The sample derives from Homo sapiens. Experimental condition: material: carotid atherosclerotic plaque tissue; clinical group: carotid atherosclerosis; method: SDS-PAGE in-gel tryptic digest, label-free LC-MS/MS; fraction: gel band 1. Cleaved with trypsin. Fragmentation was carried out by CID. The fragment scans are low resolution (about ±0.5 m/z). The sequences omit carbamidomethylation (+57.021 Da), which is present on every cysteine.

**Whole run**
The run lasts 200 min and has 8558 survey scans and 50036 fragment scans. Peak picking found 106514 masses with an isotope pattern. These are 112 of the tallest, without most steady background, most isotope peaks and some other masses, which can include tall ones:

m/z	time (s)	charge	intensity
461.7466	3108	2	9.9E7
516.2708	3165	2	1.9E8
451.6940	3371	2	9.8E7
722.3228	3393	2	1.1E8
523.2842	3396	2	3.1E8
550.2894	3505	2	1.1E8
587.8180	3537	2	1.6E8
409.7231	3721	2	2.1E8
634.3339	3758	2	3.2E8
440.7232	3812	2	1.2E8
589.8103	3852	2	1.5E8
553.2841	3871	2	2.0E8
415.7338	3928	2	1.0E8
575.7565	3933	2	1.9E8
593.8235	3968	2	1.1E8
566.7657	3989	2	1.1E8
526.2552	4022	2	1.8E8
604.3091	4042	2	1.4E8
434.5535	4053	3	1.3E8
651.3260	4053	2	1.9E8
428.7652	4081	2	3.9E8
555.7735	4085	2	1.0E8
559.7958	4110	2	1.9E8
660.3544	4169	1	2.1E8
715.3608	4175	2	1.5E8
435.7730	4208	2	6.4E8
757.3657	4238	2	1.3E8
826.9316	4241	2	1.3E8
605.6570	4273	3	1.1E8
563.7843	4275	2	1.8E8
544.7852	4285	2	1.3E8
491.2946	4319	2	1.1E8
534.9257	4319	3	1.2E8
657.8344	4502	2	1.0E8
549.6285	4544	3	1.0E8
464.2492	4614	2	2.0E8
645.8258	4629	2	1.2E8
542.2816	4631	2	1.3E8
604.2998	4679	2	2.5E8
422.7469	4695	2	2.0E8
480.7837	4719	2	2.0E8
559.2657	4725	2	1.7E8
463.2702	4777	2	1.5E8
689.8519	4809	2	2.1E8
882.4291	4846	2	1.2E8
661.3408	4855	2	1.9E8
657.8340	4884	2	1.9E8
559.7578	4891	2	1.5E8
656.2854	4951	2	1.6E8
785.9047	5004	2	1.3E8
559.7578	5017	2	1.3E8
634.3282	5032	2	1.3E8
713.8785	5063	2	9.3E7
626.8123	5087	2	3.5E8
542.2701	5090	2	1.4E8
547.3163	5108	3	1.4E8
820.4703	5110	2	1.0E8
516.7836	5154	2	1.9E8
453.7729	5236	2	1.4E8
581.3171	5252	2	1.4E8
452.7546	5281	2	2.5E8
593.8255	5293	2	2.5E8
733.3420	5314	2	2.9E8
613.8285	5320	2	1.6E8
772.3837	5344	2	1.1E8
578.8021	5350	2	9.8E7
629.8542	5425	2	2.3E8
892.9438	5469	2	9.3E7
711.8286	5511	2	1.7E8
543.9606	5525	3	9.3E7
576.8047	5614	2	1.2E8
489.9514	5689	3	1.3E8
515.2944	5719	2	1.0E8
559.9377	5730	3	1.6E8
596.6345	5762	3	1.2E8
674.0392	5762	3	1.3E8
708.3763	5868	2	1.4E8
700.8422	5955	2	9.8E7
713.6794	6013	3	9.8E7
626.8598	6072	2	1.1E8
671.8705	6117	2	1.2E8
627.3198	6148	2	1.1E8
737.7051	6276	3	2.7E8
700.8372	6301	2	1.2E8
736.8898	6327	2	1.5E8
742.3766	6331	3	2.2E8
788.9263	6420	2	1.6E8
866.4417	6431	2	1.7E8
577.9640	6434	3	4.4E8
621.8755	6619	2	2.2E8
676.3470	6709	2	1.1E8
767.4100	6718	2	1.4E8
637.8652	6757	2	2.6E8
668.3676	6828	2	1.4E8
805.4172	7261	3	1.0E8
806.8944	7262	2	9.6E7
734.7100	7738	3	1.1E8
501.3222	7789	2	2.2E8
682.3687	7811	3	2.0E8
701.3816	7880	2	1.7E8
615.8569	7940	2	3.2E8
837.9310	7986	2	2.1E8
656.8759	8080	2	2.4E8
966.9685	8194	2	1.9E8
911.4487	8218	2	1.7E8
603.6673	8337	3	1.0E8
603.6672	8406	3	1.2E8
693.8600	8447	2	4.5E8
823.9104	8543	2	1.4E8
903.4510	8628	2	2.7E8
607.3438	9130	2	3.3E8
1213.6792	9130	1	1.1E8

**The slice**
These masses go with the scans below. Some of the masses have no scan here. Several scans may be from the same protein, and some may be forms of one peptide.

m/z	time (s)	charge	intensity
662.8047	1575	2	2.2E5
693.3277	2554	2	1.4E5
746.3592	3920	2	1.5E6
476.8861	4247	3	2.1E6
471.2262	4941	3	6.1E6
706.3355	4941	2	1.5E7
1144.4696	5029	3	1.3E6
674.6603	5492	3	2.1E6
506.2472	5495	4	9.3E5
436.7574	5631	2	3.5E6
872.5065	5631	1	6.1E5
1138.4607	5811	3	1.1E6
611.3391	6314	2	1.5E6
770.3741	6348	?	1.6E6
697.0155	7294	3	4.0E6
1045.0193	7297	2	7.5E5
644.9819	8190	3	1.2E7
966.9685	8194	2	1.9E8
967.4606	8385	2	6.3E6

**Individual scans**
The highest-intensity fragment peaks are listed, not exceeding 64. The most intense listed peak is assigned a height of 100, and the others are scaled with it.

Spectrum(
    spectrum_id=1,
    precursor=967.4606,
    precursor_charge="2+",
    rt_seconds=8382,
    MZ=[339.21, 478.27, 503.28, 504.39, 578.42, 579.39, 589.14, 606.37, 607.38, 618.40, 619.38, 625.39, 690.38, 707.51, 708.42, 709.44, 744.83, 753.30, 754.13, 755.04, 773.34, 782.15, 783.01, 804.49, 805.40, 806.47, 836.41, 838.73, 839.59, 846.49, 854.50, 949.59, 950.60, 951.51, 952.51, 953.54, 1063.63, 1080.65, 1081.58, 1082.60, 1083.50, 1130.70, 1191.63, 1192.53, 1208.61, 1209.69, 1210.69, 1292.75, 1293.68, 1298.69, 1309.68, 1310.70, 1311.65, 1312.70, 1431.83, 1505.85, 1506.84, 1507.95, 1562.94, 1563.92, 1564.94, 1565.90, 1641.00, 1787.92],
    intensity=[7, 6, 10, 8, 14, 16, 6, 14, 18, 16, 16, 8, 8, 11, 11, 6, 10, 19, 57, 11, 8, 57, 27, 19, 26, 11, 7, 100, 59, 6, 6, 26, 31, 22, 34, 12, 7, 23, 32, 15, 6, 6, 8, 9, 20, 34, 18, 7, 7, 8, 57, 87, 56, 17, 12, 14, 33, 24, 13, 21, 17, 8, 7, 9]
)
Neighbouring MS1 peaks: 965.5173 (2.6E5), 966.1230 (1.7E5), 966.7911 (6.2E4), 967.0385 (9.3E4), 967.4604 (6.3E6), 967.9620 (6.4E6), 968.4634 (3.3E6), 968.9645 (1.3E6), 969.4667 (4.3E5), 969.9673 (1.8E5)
Fragment ions: y4 at 503.28, y5 at 618.40, y6 at 804.49, y8 at 1080.65, y9 at 1209.69, y10 at 1310.70, y12 at 1506.84, y12++ at 754.13, y13 at 1563.92, b8 at 854.50, b10 at 1130.70, b12 at 1431.83, b15 at 1787.92, y8-NH3 at 1063.63, y9-H2O at 1191.63, y9-NH3 at 1192.53, y10-H2O at 1292.75, b6-H2O at 606.37, b6-NH3 at 607.38, b7-H2O at 707.51, b7-NH3 at 708.42, b8-H2O at 836.41, b11-H2O at 1298.69, b14-H2O at 1641.00, b7-NH3 iso1 at 709.44, y9 iso1 at 1210.69, y10 iso1 at 1311.65, y12 iso1 at 1507.95, y13 iso1 at 1564.94
Suggested sequence: EQLGPVTQ[Deamidated]EFWDNLEK, likely, 70% or EQ[Deamidated]LGPVTQEFWDNLEK, long shot, 20%
From: Apolipoprotein A-I (APOA1, P02647)

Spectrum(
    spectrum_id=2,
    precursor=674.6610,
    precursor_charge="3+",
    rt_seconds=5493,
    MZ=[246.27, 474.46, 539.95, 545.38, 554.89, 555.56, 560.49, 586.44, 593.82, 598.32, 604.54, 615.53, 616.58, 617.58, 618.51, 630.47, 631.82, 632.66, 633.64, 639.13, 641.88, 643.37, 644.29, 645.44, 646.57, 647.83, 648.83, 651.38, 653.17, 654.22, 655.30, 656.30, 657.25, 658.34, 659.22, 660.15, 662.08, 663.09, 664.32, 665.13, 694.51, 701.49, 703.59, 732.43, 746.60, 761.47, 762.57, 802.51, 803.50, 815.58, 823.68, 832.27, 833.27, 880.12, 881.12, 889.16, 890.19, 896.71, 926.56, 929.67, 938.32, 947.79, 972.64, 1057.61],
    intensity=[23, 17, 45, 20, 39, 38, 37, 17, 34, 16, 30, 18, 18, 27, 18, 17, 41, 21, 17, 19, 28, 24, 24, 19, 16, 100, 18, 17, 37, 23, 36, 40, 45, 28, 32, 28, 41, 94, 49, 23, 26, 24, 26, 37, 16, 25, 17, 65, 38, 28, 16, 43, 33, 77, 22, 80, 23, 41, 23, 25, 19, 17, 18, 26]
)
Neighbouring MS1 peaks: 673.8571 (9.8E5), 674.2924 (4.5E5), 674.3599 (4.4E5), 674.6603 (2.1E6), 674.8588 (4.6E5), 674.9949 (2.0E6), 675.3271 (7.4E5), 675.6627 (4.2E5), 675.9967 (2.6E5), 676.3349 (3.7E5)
Fragment ions: y2 at 246.27, y5 at 617.58, y6 at 732.43, y8++ at 474.46, y9++ at 539.95, y10++ at 604.54, y14++ at 832.27, y15++ at 896.71, y16+++ at 631.82, b12++ at 703.59, b15++ at 889.16, b12-H2O++ at 694.51, b7 or b14-H2O++ at 815.58
Suggested sequence: ETEGLRQ[Deamidated]EMSKDLEEVK, very likely, 90%
From: Apolipoprotein A-I (APOA1, P02647)

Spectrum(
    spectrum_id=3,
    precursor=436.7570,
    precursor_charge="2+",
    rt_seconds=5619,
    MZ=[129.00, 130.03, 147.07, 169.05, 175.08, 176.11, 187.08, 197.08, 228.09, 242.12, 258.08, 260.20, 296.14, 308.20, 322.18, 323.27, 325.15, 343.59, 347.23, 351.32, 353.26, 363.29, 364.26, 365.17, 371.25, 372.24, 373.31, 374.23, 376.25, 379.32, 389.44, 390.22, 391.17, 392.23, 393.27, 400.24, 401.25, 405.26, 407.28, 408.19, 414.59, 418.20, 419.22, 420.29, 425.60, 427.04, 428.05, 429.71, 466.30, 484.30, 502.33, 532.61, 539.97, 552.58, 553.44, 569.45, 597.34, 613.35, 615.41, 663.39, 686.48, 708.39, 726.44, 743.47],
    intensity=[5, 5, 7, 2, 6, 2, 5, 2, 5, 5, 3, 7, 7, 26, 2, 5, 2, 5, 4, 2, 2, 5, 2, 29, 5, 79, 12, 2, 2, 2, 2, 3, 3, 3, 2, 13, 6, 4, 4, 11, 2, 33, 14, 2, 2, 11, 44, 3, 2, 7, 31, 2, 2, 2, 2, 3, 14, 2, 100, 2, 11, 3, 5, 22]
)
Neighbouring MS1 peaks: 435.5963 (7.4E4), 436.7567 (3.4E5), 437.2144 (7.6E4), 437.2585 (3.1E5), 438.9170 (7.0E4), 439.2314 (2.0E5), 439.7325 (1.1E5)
Fragment ions: y1 at 147.07, y2 at 260.20, y3 at 373.31, y4 at 502.33, y5 at 615.41, y5++ at 308.20, y6 at 686.48, y7 at 743.47, y7++ at 372.24, b2 at 187.08, b3 at 258.08, b4 at 371.25, b6 at 613.35, y4-H2O at 484.30, y5-H2O at 597.34, b2-H2O at 169.05, b4-H2O at 353.26, b7-H2O at 708.39, precursor-H2O++ at 428.05, y3 iso1 at 374.23
Suggested sequence: Q[Deamidated]GALELIK, near certain, 99%
From: Complement C3 (C3, P01024)

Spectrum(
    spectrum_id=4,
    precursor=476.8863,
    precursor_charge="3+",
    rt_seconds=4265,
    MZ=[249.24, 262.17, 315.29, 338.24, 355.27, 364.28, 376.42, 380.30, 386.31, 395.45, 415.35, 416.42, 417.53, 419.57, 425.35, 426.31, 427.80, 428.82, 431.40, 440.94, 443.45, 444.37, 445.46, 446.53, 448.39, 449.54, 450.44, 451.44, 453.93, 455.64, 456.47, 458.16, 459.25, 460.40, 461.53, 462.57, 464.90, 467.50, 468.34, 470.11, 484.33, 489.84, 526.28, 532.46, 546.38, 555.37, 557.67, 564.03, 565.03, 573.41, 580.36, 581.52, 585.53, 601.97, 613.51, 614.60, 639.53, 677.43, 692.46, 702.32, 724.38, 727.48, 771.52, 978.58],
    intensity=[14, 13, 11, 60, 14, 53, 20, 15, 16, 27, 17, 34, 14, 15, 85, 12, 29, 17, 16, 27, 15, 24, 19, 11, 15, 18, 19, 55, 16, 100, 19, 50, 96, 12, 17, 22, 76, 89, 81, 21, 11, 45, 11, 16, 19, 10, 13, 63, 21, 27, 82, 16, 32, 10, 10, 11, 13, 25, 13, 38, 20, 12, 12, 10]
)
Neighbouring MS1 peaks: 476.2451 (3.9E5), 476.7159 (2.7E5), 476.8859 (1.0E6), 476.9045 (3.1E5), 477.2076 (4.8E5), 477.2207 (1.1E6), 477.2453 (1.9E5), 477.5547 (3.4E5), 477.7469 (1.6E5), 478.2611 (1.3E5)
Fragment ions: y2 at 338.24, y3 at 451.44, y4 at 580.36, y5 at 727.48, y5++ at 364.28, b2 at 315.29, b3 at 444.37, b4 at 573.41, b5 at 702.32, b6++ at 425.35, b7 at 978.58, b7++ at 489.84, b8++ at 546.38, b4-H2O at 555.37, a3 or b6-H2O++ at 416.42, y4 iso1 at 581.52
Suggested sequence: KWQ[Deamidated]EEM[Oxidation]ELYR, very likely, 95%
From: Apolipoprotein A-I (APOA1, P02647)

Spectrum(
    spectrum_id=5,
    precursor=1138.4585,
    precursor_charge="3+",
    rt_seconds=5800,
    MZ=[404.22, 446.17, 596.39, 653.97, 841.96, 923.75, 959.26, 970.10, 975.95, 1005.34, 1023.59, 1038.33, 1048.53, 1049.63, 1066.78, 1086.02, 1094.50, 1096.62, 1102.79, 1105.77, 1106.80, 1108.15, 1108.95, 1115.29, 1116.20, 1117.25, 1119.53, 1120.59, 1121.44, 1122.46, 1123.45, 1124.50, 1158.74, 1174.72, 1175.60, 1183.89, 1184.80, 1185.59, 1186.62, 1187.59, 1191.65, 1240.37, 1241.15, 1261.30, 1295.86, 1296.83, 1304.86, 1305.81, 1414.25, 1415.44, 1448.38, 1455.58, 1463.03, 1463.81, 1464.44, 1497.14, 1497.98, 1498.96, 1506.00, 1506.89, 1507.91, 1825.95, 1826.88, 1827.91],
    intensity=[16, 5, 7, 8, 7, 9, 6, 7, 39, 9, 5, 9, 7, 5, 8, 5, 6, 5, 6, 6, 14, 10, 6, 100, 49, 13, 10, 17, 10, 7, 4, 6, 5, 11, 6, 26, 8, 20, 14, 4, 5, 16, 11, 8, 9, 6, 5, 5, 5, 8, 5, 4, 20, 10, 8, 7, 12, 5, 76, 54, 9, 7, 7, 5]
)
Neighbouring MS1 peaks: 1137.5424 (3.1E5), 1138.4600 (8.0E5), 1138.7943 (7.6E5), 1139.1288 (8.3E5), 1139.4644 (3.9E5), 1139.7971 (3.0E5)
Fragment ions: -
Suggested sequence: unidentified

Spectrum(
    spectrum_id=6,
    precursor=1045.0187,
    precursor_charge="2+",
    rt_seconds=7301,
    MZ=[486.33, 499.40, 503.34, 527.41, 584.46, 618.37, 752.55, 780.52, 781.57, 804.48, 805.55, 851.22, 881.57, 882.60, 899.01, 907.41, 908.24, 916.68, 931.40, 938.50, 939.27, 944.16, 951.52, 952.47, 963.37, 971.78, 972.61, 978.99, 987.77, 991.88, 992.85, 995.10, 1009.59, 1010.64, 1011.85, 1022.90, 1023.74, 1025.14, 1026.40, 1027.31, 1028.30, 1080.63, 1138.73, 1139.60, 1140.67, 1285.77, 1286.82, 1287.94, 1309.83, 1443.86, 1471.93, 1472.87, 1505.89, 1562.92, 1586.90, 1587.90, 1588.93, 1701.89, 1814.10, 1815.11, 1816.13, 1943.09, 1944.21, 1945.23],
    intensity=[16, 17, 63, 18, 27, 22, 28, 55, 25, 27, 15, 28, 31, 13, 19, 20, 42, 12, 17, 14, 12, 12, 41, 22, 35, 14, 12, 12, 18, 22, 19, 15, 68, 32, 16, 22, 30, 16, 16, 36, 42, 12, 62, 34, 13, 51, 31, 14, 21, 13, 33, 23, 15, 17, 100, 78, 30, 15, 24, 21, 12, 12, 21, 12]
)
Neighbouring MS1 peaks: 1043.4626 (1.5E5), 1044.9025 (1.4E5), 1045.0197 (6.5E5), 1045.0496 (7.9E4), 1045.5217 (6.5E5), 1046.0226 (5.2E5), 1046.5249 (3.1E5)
Fragment ions: y4 at 503.34, y5 at 618.37, y6 at 804.48, y7 at 951.52, y8 at 1080.63, y10 at 1309.83, y12 at 1505.89, y13 at 1562.92, b4 at 527.41, b5 at 584.46, b7 at 780.52, b8 at 881.57, b9 at 1009.59, b10 at 1138.73, b11 at 1285.77, b12 at 1471.93, b13 at 1586.90, b14++ at 851.22, b15 at 1814.10, b16 at 1943.09, y4-NH3 at 486.33, a4 at 499.40, a7 at 752.55, a12 at 1443.86, b7 iso1 at 781.57, y6 iso1 at 805.55, b8 iso1 at 882.60, y7 iso1 at 952.47, b9 iso1 at 1010.64, b10 iso1 at 1139.60, b11 iso1 at 1286.82, b12 iso1 at 1472.87, b13 iso1 at 1587.90, b15 iso1 at 1815.11
Suggested sequence: REQLGPVTQEFWDNLEK, near certain, 99%
From: Apolipoprotein A-I (APOA1, P02647)

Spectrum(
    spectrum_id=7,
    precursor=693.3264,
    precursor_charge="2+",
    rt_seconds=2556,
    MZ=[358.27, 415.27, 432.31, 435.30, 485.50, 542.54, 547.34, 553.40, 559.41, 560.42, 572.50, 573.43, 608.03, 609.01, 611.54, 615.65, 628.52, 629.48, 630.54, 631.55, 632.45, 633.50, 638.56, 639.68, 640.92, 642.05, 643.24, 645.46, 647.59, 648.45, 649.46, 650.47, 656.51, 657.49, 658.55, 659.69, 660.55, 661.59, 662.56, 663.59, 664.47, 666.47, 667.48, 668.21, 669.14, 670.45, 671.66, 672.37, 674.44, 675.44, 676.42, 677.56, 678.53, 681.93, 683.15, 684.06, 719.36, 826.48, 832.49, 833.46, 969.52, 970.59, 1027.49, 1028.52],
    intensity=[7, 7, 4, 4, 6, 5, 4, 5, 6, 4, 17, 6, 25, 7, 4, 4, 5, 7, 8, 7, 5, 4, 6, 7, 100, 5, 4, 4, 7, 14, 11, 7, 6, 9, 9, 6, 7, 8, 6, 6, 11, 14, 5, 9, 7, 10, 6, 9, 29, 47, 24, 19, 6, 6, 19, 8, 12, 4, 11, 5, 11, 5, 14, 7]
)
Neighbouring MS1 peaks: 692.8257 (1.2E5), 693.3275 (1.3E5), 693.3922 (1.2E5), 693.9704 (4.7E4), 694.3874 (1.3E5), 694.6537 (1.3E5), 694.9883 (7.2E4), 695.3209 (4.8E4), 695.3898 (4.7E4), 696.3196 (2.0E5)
Fragment ions: -
Suggested sequence: unidentified

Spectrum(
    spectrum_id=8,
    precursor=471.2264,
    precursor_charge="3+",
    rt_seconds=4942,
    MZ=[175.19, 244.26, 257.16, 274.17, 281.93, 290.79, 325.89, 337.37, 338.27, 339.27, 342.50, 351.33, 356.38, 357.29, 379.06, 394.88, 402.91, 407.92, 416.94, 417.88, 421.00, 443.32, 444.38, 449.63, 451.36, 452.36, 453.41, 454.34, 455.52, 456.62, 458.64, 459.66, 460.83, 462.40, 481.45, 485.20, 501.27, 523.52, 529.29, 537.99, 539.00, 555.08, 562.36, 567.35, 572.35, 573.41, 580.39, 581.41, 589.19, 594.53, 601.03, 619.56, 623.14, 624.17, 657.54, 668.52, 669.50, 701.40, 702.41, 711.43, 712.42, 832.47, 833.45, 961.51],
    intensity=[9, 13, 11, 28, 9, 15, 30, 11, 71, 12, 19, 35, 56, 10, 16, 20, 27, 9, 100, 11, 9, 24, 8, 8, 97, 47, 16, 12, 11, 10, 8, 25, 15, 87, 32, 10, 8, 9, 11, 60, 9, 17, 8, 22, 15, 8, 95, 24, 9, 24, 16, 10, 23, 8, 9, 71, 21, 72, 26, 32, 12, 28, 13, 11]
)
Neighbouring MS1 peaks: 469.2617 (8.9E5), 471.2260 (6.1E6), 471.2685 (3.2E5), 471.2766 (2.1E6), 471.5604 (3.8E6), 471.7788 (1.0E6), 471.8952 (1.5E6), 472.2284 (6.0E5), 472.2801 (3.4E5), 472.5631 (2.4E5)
Against scan 4, the neutral mass is about 16.98 Da lighter. Recurring here: scan 4's y2, y3 and y4. Shifted by that mass, divided by the ion's charge: that scan's b6++ to 416.94, b7 to 961.51, b7++ to 481.45, b8++ to 537.99.
Fragment ions: y1 at 175.19, y2 at 338.27, y3 at 451.36, y4 at 580.39, y4++ at 290.79, y5 at 711.43, y5++ at 356.38, y6++ at 421.00, y7++ at 485.20, b3 at 443.32, b4 at 572.35, b5 at 701.40, b5++ at 351.33, b6 at 832.47, b6++ at 416.94, b7 at 961.51, b7++ at 481.45, b8++ at 537.99, b9++ at 619.56, y4-H2O at 562.36, b6-H2O++ at 407.92, b3 iso1 at 444.38, b4 iso1 at 573.41, y4 iso1 at 581.41, b5 iso1 at 702.41, y5 iso1 at 712.42, b6 iso1 at 833.45
Suggested sequence: KWQEEMELYR, near certain, 99%
From: Apolipoprotein A-I (APOA1, P02647)

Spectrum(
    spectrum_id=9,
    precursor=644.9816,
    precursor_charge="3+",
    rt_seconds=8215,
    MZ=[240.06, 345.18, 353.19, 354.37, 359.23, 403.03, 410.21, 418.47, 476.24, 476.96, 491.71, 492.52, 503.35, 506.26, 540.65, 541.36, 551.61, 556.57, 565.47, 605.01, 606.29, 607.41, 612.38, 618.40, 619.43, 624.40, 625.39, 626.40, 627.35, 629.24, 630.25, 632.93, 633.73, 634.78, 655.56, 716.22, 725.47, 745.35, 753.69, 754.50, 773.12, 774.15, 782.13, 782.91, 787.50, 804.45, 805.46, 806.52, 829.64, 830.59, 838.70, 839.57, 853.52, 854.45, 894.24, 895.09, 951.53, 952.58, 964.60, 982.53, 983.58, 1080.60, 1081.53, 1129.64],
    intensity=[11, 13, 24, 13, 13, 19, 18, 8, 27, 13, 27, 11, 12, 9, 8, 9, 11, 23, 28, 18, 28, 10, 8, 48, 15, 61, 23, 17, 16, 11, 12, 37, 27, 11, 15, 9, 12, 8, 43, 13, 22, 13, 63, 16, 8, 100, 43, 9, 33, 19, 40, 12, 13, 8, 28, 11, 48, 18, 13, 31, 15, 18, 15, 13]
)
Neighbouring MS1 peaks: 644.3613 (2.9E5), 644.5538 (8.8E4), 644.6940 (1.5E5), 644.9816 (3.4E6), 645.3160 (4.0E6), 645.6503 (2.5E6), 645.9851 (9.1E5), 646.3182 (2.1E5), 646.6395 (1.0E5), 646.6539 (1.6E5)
Relative to scan 6, the neutral mass is about 156.10 Da lighter. The peaks in common include scan 6's y4, y5, y6, y7 and y8. Moved by the same mass: scan 6's b7 to 624.40 (b6 here), b8 to 725.47 (b7 here), b9 to 853.52 (b8 here), b10 to 982.53 (b9 here), b11 to 1129.64 (b10 here).
Fragment ions: y4 at 503.35, y5 at 618.40, y6 at 804.45, y7 at 951.53, y7++ at 476.24, y8 at 1080.60, y9++ at 605.01, y10++ at 655.56, y12++ at 753.69, y13++ at 782.13, y14++ at 838.70, b6 at 624.40, b7 at 725.47, b8 at 853.52, b9 at 982.53, b9++ at 491.71, b10 at 1129.64, b10++ at 565.47, b12++ at 716.22, b14++ at 829.64, y6-NH3 at 787.50, b3-H2O at 353.19, b4-H2O at 410.21, b8-H2O++ at 418.47, b13++ or y13-H2O++ at 773.12, b15++ or y15-NH3++ at 894.24, y5 iso1 at 619.43, b6 iso1 at 625.39, y6 iso1 at 805.46, b8 iso1 at 854.45, y7 iso1 at 952.58, b9 iso1 at 983.58, y8 iso1 at 1081.53
Suggested sequence: EQLGPVTQEFWDNLEK, near certain, 99%
From: Apolipoprotein A-I (APOA1, P02647)

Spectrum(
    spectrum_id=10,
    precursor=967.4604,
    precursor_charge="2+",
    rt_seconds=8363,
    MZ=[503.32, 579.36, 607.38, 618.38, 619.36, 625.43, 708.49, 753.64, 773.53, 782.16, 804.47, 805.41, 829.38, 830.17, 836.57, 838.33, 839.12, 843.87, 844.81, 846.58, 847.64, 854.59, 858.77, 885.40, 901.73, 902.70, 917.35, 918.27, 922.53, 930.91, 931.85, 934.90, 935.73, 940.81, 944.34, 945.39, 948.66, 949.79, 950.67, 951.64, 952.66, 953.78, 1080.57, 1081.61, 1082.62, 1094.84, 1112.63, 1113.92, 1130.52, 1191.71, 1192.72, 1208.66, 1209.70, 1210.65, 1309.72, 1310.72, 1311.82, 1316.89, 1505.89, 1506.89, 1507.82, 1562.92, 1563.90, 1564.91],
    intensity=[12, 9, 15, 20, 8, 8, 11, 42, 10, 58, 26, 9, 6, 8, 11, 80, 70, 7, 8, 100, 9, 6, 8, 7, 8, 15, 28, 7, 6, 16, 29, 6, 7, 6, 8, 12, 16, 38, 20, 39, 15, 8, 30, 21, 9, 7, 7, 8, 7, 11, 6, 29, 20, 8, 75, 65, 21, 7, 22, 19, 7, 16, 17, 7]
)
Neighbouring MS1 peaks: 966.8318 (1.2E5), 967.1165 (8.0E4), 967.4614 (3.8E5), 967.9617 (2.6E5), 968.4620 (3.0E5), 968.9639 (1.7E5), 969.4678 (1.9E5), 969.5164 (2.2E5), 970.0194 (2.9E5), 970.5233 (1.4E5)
Compared with scan 9, this peptide measures about 0.98 Da heavier. Recurring here: scan 9's y4, y5, y6, y7, y8, y12++, y13++ and y14++.
Fragment ions: y4 at 503.32, y5 at 618.38, y6 at 804.47, y7 at 951.64, y8 at 1080.57, y9 at 1208.66, y10 at 1309.72, y12 at 1505.89, y12++ at 753.64, y13 at 1562.92, y13++ at 782.16, y14++ at 838.33, b6 at 625.43, b8 at 854.59, b10 at 1130.52, b11 at 1316.89, y9-NH3 at 1191.71, b6-H2O at 607.38, b7-H2O at 708.49, b8-H2O at 836.57, b10-H2O at 1112.63, y5 iso1 at 619.36, y6 iso1 at 805.41, y7 iso1 at 952.66, y8 iso1 at 1081.61, y9-NH3 iso1 at 1192.72, y9 iso1 at 1209.70, y10 iso1 at 1310.72, y12 iso1 at 1506.89, y13 iso1 at 1563.90
Suggested sequence: EQ[Deamidated]LGPVTQEFWDNLEK, likely, 80% or EQLGPVTQ[Deamidated]EFWDNLEK, long shot, 10%
From: Apolipoprotein A-I (APOA1, P02647)

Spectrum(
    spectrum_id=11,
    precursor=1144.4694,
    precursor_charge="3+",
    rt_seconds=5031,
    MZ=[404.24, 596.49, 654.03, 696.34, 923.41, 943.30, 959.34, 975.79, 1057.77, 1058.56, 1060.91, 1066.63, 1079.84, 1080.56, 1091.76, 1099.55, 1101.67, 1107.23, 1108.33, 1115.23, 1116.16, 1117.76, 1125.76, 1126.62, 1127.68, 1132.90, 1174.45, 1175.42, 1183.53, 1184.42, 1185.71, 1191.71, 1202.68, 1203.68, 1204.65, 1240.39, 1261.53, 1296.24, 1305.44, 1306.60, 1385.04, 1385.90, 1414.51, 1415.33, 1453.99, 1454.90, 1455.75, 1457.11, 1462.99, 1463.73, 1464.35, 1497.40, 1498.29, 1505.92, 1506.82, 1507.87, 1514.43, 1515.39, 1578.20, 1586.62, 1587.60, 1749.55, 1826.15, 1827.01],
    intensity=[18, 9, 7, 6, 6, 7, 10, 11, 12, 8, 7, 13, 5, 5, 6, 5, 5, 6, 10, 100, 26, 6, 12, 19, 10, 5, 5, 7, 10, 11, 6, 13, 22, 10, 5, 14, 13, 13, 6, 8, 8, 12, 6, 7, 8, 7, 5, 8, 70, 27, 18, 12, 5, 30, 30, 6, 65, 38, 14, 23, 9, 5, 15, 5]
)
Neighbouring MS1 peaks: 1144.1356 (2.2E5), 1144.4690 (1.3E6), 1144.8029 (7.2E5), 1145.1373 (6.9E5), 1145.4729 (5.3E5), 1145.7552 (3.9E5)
Fragment ions: y3 at 404.24, y9 at 1191.71, y9++ at 596.49, y10 at 1306.60, y10++ at 654.03, y14++ at 923.41, y15++ at 959.34, y17++ at 1066.63, y18++ at 1115.23, y19++ at 1183.53, y20++ at 1240.39, y22++ at 1385.90, y23++ at 1414.51, y23+++ at 943.30, y24++ at 1462.99, y24+++ at 975.79, y26++ at 1586.62, b10 at 1202.68, b25++ at 1514.43, y24-H2O++ at 1453.99, y25-H2O++ at 1497.40, b10-NH3 at 1185.71, b10 iso1 at 1203.68
Suggested sequence: CVCSPGYQLHPSQAYCTDDNECLRDPCK picked at isotope +1, long shot, 35% or CVCSPGYQ[Deamidated]LHPSQAYCTDDNECLRDPCK, long shot, 35% or CVCSPGYQLHPSQ[Deamidated]AYCTDDNECLRDPCK, long shot, 15%
From: Latent-transforming growth factor beta-binding protein 2 (LTBP2, Q14767)

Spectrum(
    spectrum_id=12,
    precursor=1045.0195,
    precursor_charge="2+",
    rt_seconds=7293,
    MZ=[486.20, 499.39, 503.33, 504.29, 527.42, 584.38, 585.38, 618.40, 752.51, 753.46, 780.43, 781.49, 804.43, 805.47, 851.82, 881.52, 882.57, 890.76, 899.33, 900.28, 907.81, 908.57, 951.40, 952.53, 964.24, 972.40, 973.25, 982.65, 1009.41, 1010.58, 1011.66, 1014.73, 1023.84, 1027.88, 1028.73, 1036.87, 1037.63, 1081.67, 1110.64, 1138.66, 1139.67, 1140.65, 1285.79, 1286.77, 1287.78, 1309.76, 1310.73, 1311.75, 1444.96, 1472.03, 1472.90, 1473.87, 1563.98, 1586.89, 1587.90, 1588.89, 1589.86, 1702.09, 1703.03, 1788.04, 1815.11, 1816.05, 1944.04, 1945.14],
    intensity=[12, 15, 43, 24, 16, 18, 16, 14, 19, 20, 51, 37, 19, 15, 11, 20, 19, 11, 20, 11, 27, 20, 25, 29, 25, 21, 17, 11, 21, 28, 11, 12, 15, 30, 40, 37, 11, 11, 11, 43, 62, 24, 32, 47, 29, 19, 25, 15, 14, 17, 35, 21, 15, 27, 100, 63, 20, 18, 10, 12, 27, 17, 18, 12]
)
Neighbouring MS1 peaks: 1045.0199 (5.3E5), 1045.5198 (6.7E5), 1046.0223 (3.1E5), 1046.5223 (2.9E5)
The same precursor as scan 6 and at about the same time. The peaks in common include scan 6's b10, b11, b13, y4, y5, y6, y7 and y10.
Fragment ions: y4 at 503.33, y5 at 618.40, y6 at 804.43, y7 at 951.40, y10 at 1309.76, y12++ at 753.46, b4 at 527.42, b5 at 584.38, b7 at 780.43, b8 at 881.52, b9 at 1009.41, b10 at 1138.66, b11 at 1285.79, b13 at 1586.89, a4 at 499.39, a7 at 752.51, a10 at 1110.64, precursor-NH3++ at 1036.87
Suggested sequence: REQLGPVTQEFWDNLEK, near certain, 99%
From: Apolipoprotein A-I (APOA1, P02647)

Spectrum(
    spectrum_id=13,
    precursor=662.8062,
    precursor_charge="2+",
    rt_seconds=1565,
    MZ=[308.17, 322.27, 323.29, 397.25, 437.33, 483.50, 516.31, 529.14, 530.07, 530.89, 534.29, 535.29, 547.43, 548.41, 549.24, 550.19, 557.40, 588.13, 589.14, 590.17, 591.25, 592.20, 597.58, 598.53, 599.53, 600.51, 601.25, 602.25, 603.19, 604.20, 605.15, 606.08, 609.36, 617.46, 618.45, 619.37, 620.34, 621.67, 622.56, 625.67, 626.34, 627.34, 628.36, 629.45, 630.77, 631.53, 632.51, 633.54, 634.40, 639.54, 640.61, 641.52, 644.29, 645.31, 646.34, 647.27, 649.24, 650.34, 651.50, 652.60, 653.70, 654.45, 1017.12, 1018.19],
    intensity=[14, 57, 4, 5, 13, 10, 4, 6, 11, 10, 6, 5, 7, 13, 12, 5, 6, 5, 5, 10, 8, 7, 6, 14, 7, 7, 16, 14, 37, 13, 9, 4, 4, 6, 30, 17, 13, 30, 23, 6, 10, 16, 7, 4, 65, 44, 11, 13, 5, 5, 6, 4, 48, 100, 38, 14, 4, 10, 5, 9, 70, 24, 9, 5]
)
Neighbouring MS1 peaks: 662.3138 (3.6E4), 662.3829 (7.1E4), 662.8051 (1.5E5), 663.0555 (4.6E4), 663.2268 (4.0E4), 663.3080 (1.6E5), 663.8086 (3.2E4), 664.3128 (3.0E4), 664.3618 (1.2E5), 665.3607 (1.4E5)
Fragment ions: y8++ at 483.50, y10++ at 598.53, b5 at 530.07, precursor-H2O++ at 653.70
Suggested sequence: ETEGLRQ[Deamidated]EM[Oxidation]SK, long shot, 30%
From: Apolipoprotein A-I (APOA1, P02647), if the peptide is right

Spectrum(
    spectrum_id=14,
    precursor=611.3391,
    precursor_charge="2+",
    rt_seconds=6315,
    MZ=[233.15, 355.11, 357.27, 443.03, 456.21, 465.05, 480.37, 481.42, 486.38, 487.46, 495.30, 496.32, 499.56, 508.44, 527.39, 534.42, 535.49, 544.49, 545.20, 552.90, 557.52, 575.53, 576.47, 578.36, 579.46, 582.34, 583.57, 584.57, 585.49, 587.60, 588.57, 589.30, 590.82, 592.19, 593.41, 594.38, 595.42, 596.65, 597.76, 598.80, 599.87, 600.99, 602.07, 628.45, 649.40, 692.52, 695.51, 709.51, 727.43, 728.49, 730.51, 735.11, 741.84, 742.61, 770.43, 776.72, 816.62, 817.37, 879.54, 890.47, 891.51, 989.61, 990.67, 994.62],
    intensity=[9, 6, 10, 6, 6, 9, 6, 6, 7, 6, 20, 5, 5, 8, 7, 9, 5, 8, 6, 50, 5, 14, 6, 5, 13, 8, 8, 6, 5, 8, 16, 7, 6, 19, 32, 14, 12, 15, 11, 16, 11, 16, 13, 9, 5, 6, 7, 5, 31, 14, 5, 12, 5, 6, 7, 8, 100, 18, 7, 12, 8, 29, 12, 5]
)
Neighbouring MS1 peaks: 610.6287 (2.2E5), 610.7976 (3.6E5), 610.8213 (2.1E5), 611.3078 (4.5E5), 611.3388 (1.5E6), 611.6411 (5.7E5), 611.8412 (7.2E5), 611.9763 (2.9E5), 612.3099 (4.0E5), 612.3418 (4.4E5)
Fragment ions: y2 at 233.15, y4 at 495.30, y5 at 594.38, y6 at 695.51, y8 at 879.54, y9 at 994.62, b4 at 456.21, b5 at 527.39, b6 at 628.45, b7 at 727.43, b8 at 890.47, b9 at 989.61, b7-H2O at 709.51, b10++ or y10-H2O++ at 552.90, y4 iso1 at 496.32, b7 iso1 at 728.49, b8 iso1 at 891.51, b9 iso1 at 990.67
Suggested sequence: VKDLATVYVDV, near certain, 99%
From: Apolipoprotein A-I (APOA1, P02647)

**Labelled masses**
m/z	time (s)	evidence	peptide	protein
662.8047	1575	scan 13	ETEGLRQ[Deamidated]EM[Oxidation]SK (only a guess)	APOA1, if the peptide is right
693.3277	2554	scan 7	unlabelled	-
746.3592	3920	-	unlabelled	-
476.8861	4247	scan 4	KWQ[Deamidated]EEM[Oxidation]ELYR	APOA1
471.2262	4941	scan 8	KWQEEMELYR	APOA1
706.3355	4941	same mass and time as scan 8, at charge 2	KWQEEMELYR	APOA1
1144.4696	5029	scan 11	CVCSPGYQLHPSQAYCTDDNECLRDPCK picked at isotope +1 (modification uncertain)	LTBP2
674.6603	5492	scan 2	ETEGLRQ[Deamidated]EMSKDLEEVK	APOA1
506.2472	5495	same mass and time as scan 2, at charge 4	ETEGLRQ[Deamidated]EMSKDLEEVK	APOA1
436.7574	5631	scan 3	Q[Deamidated]GALELIK	C3
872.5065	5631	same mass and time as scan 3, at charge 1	Q[Deamidated]GALELIK	C3
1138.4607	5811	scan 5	unlabelled	-
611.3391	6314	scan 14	VKDLATVYVDV	APOA1
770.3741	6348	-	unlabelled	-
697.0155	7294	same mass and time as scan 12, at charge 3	REQLGPVTQEFWDNLEK	APOA1
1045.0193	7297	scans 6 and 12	REQLGPVTQEFWDNLEK	APOA1
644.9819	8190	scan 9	EQLGPVTQEFWDNLEK	APOA1
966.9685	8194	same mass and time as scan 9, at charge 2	EQLGPVTQEFWDNLEK	APOA1
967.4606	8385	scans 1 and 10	EQ[Deamidated]LGPVTQEFWDNLEK (site uncertain)	APOA1

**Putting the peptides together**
- Scans 1, 2, 4, 6, 8, 9, 10, 12 and 14: 5 peptides of Apolipoprotein A-I (APOA1, P02647). These scans cover residues 35-45, 85-118 and 131-140 of its 267 residues. Scan 13 may belong here too.